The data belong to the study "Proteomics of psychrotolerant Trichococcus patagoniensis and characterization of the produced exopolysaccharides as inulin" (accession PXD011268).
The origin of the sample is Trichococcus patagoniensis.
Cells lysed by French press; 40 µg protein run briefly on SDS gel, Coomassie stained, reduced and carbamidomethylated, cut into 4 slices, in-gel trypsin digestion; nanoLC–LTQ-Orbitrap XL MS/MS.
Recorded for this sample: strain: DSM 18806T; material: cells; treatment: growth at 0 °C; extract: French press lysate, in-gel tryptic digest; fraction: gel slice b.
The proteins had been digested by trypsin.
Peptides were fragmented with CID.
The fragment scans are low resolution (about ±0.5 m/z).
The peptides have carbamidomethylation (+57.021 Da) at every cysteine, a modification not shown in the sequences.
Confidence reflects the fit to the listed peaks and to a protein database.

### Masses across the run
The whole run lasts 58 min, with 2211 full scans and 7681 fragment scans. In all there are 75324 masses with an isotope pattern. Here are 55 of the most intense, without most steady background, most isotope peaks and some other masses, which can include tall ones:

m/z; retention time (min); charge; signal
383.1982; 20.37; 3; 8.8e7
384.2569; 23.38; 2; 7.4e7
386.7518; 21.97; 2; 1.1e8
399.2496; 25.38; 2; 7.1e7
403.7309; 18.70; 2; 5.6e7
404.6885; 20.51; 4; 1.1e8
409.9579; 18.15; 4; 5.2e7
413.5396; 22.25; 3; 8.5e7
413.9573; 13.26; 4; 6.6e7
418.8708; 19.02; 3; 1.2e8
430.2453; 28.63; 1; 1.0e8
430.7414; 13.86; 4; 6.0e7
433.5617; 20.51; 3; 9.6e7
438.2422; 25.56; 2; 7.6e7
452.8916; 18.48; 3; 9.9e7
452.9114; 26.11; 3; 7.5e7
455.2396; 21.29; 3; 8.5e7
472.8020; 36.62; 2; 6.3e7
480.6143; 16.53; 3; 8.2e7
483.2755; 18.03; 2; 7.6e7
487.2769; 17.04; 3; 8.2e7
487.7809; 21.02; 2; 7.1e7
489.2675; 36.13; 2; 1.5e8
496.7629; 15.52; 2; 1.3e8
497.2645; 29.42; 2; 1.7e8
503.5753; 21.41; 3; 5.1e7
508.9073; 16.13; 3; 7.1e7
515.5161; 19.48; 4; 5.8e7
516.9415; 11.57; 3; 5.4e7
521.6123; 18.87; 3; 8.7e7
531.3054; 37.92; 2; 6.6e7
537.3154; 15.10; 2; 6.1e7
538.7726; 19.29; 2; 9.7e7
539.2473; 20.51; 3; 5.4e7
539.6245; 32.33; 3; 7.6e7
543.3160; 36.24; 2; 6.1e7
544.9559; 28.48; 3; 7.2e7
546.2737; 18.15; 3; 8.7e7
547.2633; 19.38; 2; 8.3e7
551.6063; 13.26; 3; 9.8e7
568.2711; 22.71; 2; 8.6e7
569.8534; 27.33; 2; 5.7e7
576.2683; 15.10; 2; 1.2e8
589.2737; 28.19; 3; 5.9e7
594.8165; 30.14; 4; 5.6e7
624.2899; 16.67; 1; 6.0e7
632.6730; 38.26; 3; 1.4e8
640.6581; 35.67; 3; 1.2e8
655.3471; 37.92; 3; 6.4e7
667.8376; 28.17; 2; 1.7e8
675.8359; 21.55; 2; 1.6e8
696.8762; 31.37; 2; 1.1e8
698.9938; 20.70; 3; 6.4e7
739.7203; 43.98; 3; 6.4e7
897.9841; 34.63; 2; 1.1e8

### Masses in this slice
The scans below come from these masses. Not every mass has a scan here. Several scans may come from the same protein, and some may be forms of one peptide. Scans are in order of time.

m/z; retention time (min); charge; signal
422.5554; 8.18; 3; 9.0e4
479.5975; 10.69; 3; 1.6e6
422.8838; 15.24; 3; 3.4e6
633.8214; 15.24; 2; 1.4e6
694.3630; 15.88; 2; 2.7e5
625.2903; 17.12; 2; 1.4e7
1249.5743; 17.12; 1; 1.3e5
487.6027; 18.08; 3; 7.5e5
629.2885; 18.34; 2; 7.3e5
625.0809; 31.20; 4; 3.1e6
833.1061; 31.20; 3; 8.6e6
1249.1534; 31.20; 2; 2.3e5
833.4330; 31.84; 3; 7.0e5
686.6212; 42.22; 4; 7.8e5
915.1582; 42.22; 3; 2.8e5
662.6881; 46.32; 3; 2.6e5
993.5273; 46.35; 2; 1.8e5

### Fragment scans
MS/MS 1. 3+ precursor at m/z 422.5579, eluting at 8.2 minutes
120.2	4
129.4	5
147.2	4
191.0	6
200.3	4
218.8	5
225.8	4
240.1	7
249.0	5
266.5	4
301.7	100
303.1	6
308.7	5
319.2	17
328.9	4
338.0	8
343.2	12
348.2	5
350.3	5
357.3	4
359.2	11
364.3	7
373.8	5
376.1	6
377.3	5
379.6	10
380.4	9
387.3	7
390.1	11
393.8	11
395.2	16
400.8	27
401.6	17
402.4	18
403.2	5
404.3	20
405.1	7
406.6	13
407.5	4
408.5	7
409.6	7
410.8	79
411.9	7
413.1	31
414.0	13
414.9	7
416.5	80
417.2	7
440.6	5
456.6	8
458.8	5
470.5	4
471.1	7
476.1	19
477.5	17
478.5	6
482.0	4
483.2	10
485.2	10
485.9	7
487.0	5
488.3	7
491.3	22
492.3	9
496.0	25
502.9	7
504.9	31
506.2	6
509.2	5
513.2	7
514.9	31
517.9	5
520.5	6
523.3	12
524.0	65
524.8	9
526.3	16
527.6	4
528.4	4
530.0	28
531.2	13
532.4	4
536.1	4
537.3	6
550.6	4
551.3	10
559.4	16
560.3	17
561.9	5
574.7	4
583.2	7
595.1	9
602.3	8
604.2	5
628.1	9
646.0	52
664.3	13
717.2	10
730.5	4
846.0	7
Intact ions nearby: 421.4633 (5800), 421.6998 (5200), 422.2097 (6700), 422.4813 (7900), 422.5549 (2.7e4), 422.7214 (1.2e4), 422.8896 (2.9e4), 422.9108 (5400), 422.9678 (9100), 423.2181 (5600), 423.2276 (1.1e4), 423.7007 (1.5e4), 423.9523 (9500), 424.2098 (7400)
Fragment matches: y1 147.2, y2 303.1, y3 402.4, y5 602.3, y5 2+ 301.7, y8 2+ 504.9, b5 664.3, b9-H2O 2+ 551.3, y6 2+ or b6-H2O 2+ 359.2, y6 or b6-H2O 717.2, p-H2O 3+ 416.5
Shortlist:
1. EKQYDAEVRK | 0.99

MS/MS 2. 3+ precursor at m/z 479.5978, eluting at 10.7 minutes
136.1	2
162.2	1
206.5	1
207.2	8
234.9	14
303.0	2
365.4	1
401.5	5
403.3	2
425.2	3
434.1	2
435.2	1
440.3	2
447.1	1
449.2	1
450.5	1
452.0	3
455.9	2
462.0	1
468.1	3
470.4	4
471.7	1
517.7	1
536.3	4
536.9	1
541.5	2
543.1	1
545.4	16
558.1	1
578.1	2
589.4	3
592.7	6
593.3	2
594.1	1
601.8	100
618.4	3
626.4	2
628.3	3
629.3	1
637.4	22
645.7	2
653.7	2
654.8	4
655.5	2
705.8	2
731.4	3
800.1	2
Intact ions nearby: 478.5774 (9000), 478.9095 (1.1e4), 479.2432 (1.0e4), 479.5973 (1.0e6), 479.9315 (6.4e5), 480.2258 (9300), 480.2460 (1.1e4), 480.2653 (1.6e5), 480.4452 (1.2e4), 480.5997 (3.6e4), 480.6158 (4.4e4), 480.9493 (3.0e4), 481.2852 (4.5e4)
Fragment matches: y3 403.3, y5 589.4, y7 731.4, y10 2+ 545.4, y11 2+ 601.8, b2 234.9, y10-H2O 2+ 536.3, a2 207.2
Shortlist:
1. YAIETKAAADKQK | 0.99

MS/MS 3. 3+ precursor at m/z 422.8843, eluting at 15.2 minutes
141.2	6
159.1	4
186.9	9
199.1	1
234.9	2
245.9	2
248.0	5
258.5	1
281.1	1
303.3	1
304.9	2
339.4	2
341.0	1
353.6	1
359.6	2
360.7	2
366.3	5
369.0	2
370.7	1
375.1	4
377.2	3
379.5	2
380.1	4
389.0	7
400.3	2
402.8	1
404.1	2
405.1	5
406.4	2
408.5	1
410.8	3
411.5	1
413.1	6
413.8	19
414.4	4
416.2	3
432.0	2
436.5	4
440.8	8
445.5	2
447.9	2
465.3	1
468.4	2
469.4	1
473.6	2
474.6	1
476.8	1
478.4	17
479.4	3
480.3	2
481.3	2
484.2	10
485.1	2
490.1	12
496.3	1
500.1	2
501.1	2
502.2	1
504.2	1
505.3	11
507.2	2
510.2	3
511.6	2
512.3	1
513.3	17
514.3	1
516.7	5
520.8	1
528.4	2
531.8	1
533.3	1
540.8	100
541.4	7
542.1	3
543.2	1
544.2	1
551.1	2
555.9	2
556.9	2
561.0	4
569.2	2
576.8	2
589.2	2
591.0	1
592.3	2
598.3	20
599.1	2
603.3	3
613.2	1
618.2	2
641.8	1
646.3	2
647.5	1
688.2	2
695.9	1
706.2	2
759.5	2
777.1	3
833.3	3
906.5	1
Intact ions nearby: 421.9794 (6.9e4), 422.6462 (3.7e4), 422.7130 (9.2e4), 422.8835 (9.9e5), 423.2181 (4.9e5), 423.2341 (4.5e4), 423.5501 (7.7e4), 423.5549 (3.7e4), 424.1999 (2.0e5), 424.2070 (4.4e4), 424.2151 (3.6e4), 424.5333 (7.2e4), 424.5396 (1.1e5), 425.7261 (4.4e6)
Fragment matches: y2 248.0, y3 377.2, y4 490.1, y7 2+ 440.8, y8 2+ 505.3, y9 2+ 540.8, y10 2+ 598.3, b2 186.9, b7 777.1, b7 2+ 389.0, b9 2+ 510.2
Shortlist:
1. ADAERYAIETK | 0.99

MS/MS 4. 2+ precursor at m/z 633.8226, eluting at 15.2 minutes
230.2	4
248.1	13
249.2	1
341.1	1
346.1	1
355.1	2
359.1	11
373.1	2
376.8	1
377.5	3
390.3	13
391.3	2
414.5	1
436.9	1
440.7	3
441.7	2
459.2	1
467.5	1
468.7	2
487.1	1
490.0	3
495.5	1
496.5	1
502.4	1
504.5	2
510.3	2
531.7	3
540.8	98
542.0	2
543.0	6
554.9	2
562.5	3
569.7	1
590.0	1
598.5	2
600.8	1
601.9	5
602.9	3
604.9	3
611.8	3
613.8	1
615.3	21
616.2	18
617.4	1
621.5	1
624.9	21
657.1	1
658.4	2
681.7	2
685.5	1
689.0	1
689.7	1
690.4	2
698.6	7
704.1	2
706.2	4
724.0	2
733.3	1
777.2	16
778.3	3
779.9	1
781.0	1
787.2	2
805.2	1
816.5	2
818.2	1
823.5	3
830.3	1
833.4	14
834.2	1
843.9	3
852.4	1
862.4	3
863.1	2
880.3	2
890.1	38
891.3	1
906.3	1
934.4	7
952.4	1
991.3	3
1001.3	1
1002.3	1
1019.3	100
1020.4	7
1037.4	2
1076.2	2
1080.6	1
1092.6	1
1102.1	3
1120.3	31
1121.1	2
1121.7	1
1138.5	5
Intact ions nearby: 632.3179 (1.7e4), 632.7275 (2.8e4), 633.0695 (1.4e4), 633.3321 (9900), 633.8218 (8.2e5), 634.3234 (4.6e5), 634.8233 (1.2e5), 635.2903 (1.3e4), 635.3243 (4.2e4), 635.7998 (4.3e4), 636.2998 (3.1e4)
The same neutral mass as scan 3, in a different charge state and at about the same time. Recurring here: scan 3's b7, y2, y4, y7 2+ and y9 2+.
Fragment matches: y2 248.1, y4 490.0, y7 880.3, y7 2+ 440.7, y9 2+ 540.8, b7 777.2, b8 890.1, b9 1019.3, b10 1120.3, y3-H2O or a4 359.1, p-H2O 2+ 624.9, b7 iso1 778.3, b9 iso1 1020.4
Shortlist:
1. ADAERYAIETK | 0.99

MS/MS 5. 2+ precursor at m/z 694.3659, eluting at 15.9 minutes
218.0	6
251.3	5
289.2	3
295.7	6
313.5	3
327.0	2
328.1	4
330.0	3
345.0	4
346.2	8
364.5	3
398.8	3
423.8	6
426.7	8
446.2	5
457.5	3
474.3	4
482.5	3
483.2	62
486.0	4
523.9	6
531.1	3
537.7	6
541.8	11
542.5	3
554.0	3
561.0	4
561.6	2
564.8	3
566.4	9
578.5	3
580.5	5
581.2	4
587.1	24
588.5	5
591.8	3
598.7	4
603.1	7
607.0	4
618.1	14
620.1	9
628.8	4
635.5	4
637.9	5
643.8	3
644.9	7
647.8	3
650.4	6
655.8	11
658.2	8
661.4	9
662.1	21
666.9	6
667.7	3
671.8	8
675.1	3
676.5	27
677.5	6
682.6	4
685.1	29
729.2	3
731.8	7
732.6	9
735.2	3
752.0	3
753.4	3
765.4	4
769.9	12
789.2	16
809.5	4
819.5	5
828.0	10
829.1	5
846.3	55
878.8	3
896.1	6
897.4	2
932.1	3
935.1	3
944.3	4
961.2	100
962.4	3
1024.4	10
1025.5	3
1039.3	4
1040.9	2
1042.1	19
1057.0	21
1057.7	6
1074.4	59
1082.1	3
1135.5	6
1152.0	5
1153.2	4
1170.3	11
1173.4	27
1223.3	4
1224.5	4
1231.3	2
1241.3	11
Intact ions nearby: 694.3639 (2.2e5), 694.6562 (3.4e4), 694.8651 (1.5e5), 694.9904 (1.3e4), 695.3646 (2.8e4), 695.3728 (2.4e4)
Fragment matches: y2 218.0, y3 289.2, y4 346.2, y5 474.3, y6 561.0, y7 618.1, y9 789.2, y10 846.3, y11 961.2, y12 1074.4, y13 1173.4, y13 2+ 587.1, b13 1170.3, b14 1241.3, y4-H2O 328.1, b6-H2O 581.2, b11-H2O 1024.4, b14-NH3 1224.5, p-H2O 2+ 685.1, b11-H2O iso1 1025.5
Shortlist:
1. ITVIDGGNGSQGAAK | 0.99

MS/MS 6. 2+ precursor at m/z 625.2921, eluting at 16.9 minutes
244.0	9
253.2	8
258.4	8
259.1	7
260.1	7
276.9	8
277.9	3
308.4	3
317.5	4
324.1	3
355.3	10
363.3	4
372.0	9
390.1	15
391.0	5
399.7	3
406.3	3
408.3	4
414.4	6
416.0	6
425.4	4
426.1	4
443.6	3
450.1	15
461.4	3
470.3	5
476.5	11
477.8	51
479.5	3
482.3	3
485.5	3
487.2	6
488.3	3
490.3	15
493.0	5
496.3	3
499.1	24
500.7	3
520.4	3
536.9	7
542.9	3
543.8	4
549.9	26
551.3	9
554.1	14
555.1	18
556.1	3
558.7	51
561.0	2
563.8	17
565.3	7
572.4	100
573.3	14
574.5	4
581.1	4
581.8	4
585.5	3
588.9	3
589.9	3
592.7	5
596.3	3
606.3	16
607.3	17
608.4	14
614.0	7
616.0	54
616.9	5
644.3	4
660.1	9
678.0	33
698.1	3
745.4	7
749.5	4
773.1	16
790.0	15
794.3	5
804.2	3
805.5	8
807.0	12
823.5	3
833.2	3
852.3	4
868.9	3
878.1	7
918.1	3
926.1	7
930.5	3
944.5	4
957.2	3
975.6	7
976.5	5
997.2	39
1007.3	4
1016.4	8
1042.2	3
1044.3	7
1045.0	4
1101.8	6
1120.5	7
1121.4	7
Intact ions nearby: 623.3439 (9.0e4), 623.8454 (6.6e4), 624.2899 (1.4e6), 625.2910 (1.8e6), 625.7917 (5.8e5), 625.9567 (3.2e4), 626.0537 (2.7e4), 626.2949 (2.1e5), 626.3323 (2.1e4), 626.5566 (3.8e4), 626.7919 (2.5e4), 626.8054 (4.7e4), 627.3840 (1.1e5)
Fragment matches: y5 581.1, y6 678.0, y7 807.0, y9 1007.3, y10 1121.4, b4 372.0, b9 926.1, b10 997.2, b10 2+ 499.1, y6-H2O 660.1, b6-H2O 554.1, b6-NH3 555.1, p-H2O 2+ 616.0, b6-NH3 iso1 556.1
Shortlist:
1. AGNEAEPEKAFS | 0.99

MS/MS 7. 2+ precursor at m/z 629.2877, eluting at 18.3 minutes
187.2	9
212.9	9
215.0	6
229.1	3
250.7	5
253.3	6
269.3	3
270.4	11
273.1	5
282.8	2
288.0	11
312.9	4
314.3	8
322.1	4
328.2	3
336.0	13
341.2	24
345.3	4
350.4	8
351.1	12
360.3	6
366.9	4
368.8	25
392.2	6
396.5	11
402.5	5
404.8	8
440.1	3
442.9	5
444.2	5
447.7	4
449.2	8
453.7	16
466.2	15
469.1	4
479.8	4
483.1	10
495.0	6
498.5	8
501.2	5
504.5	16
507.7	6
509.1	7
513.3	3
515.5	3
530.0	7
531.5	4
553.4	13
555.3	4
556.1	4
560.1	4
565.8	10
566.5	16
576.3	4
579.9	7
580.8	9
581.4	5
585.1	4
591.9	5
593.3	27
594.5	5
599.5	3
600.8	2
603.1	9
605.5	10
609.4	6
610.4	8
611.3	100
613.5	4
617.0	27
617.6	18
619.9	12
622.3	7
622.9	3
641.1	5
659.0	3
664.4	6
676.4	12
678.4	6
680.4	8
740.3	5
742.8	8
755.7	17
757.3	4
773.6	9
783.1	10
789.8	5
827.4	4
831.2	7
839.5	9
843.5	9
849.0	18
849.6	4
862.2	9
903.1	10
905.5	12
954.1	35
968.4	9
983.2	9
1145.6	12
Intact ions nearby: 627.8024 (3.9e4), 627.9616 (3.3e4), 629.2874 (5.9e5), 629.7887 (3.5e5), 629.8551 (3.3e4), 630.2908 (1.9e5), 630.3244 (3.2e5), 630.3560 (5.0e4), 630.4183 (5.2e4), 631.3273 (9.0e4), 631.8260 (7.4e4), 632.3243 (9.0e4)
Fragment matches: no assignments
Shortlist: none found

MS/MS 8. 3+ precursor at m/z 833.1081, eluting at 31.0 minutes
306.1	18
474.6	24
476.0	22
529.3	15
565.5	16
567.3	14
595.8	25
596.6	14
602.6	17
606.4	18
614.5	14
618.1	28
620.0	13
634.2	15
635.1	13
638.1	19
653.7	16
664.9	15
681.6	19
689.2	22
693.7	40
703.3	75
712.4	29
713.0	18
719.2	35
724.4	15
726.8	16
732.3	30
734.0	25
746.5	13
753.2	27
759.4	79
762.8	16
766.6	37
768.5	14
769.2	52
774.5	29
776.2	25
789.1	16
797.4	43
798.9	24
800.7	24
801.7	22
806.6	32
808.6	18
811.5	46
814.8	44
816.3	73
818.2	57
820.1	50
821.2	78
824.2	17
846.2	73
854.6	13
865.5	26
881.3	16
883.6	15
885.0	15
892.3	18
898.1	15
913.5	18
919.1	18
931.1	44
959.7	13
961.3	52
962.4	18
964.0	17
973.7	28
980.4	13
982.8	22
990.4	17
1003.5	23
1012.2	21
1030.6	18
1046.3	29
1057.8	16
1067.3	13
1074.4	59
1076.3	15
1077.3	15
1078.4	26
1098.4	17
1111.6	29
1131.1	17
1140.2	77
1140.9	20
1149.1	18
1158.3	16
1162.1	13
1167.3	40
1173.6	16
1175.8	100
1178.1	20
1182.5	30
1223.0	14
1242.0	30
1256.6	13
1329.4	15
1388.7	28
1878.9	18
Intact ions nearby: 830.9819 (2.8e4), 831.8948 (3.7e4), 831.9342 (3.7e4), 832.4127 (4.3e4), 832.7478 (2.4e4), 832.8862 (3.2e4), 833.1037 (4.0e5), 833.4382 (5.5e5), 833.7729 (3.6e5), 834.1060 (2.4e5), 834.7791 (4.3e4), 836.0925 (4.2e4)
Compared with scan 5, this peptide measures about 1109.59 Da heavier. The peaks in common include scan 5's y7, y9, y10, y11, y12 and y13.
Fragment matches: y7 618.1, y8 732.3, y9 789.1, y10 846.2, y11 961.3, y12 1074.4, y13 1173.6, y14 2+ 638.1, y17 2+ 816.3, y22 2+ 1078.4, y22 3+ 719.2, y24 2+ 1178.1, b14 2+ 712.4, b15 2+ 769.2, b18 2+ 883.6, b22 2+ 1076.3, b24 2+ 1140.2, b25 2+ 1175.8, b14-H2O 2+ 703.3, b21-H2O 2+ 1003.5, b25-H2O 2+ 1167.3, y11 iso1 962.4
Shortlist:
1. AAAEPISNIDKITVIDGGNGSQGAAK | 0.99

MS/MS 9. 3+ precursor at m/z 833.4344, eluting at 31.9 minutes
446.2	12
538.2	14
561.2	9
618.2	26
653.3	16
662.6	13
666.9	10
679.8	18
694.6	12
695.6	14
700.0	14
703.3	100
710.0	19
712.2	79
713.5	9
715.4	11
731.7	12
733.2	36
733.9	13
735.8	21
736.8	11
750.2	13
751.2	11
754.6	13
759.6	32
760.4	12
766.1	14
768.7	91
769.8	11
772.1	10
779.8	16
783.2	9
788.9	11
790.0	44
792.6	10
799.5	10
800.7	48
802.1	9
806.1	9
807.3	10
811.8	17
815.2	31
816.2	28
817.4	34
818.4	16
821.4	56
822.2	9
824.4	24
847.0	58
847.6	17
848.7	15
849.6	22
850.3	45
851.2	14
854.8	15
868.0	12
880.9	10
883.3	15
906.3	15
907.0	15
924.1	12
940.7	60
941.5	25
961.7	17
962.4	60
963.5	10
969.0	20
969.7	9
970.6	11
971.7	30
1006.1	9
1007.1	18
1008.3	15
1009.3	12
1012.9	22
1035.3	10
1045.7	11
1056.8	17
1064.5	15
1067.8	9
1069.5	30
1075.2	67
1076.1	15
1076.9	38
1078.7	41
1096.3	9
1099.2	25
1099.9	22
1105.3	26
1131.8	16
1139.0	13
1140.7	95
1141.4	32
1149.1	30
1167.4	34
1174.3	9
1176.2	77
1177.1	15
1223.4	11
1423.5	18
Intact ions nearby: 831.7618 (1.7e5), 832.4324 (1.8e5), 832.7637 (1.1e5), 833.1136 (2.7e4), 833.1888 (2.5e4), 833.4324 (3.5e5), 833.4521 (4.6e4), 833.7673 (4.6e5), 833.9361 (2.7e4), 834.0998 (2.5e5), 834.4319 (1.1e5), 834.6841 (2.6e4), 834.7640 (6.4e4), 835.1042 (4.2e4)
Compared with scan 8, the neutral mass is about 0.98 Da heavier. Recurring here: that scan's b14 2+, b15 2+, b18 2+, b25 2+, y7 and y22 2+.
Fragment matches: y6 561.2, y7 618.2, y8 733.2, y9 790.0, y10 847.0, y11 962.4, y12 1075.2, y13 1174.3, y15 2+ 694.6, y22 2+ 1078.7, b12 1223.4, b13 2+ 662.6, b14 1423.5, b14 2+ 712.2, b15 2+ 768.7, b17 2+ 854.8, b18 2+ 883.3, b19 2+ 940.7, b21 2+ 1012.9, b22 2+ 1076.9, b23 2+ 1105.3, b24 2+ 1140.7, b25 2+ 1176.2, y9-H2O 772.1, b9-NH3 850.3, b14-H2O 2+ 703.3, b16-H2O 2+ 817.4, b9-NH3 iso1 851.2, y11 iso1 963.5, y12 iso1 1076.1
Shortlist:
1. AAAEPISNIDKITVIDGGN[Deamidated]GSQGAAK | 0.85

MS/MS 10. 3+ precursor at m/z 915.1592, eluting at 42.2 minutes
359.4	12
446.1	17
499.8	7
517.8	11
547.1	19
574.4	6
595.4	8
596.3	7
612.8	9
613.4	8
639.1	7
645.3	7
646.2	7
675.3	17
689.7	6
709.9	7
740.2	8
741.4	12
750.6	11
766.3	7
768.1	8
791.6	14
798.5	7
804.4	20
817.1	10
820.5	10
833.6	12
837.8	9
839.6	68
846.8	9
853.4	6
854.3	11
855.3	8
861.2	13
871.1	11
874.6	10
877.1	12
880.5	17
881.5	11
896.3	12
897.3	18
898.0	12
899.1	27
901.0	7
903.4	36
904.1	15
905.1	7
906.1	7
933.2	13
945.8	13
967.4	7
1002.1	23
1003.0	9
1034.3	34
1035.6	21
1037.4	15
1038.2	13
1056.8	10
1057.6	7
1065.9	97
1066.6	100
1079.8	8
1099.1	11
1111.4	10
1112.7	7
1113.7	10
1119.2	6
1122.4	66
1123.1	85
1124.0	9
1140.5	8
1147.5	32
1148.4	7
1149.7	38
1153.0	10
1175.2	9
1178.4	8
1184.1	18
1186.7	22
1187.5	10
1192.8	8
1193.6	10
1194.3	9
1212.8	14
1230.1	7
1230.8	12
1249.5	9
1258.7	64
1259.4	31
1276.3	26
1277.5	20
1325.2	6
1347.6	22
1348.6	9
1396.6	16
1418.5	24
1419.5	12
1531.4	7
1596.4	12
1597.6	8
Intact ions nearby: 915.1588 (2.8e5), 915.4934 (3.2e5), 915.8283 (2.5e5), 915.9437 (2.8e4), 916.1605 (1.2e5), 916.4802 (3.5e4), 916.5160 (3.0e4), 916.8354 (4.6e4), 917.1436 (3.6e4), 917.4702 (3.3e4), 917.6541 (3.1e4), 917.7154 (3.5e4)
Fragment matches: y4 446.1, y5 547.1, y6 675.3, y7 804.4, y8 933.2, y9 1034.3, y9 2+ 517.8, y10 1147.5, y10 2+ 574.4, y12 1347.6, y13 1418.5, y13 2+ 709.9, y14 2+ 766.3, y15 2+ 817.1, y17 2+ 945.8, y18 2+ 1002.1, y19 2+ 1037.4, y20 2+ 1065.9, y21 2+ 1123.1, y22 2+ 1186.7, y22 3+ 791.6, y23 2+ 1230.1, y23 3+ 820.5, y24 2+ 1258.7, y24 3+ 839.6, b6 613.4, b8 741.4, b9 854.3, b11 1111.4, b14 1396.6, b21 2+ 1099.1, b22 2+ 1149.7, b22-H2O 2+ 1140.5, b23-H2O 2+ 1184.1, y11 or b25-H2O 2+ 1276.3, y10 iso1 1148.4, y12 iso1 1348.6, y13 iso1 1419.5
Shortlist:
1. NIGSKLGAIQETLAAEITEEKTSPSR | 0.99

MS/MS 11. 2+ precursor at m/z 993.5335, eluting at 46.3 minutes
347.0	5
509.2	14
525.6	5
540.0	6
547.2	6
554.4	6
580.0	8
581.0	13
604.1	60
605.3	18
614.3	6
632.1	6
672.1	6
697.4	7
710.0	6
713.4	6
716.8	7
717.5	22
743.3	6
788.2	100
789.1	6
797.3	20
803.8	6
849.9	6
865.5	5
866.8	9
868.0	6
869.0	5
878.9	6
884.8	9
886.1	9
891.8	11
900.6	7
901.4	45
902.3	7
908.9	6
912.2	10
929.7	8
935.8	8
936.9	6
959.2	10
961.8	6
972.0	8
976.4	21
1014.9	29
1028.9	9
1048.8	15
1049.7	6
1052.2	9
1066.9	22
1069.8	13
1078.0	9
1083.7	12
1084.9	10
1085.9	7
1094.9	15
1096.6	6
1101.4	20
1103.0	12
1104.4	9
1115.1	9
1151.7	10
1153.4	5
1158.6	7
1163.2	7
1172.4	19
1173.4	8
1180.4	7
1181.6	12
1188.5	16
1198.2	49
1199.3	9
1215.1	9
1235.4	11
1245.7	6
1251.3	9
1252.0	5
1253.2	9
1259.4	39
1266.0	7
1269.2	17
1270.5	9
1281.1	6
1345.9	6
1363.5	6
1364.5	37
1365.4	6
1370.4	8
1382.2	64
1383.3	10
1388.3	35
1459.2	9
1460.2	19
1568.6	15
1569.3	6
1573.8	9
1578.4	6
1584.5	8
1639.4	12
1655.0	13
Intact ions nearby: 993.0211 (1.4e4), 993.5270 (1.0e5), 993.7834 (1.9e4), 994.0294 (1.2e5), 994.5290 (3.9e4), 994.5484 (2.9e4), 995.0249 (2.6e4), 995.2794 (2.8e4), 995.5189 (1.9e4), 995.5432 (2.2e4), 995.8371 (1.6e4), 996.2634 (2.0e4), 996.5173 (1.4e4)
Fragment matches: y3 347.0, y5 547.2, y6 604.1, y8 788.2, y9 901.4, y11 1101.4, y12 1172.4, y13 1259.4, y14 1388.3, b12 1198.2, b16 1568.6, b5-H2O 509.2, b6-H2O 580.0, b6-NH3 581.0, b8-NH3 797.3, b12-H2O 1180.4, b14-H2O 1364.5, y8 iso1 789.1, y9 iso1 902.3, y12 iso1 1173.4, b12 iso1 1199.3
Shortlist:
1. ELNGLAESASILAIGEAEAK | 0.99

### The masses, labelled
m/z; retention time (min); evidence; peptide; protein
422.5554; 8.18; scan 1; EKQYDAEVRK; Flotillin (A0A2T5INH4)
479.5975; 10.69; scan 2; YAIETKAAADKQK; Flotillin (A0A2T5INH4)
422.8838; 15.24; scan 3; ADAERYAIETK; Flotillin (A0A2T5INH4)
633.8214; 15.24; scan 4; ADAERYAIETK; Flotillin (A0A2T5INH4)
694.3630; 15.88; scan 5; ITVIDGGNGSQGAAK; Flotillin (A0A2T5INH4)
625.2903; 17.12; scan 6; AGNEAEPEKAFS; Flotillin (A0A2T5INH4)
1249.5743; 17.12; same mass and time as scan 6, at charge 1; AGNEAEPEKAFS; Flotillin (A0A2T5INH4)
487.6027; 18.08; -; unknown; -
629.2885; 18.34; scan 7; unknown; -
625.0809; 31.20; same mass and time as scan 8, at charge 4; AAAEPISNIDKITVIDGGNGSQGAAK; Flotillin (A0A2T5INH4)
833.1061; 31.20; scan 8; AAAEPISNIDKITVIDGGNGSQGAAK; Flotillin (A0A2T5INH4)
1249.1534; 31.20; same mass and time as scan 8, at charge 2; AAAEPISNIDKITVIDGGNGSQGAAK; Flotillin (A0A2T5INH4)
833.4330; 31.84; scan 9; AAAEPISNIDKITVIDGGN[Deamidated]GSQGAAK; Flotillin (A0A2T5INH4)
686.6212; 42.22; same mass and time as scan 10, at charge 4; NIGSKLGAIQETLAAEITEEKTSPSR; Flotillin (A0A2T5INH4)
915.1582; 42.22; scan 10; NIGSKLGAIQETLAAEITEEKTSPSR; Flotillin (A0A2T5INH4)
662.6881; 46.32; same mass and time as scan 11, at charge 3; ELNGLAESASILAIGEAEAK; Flotillin (A0A2T5INH4)
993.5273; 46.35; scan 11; ELNGLAESASILAIGEAEAK; Flotillin (A0A2T5INH4)

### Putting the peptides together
- Scans 1, 2, 3, 4, 5, 6, 8, 9, 10 and 11: 8 peptides of Flotillin (C8U37_10422, A0A2T5INH4). These scans cover residues 314-323, 325-342, 355-374, 405-430 and 466-503 of its 503 residues.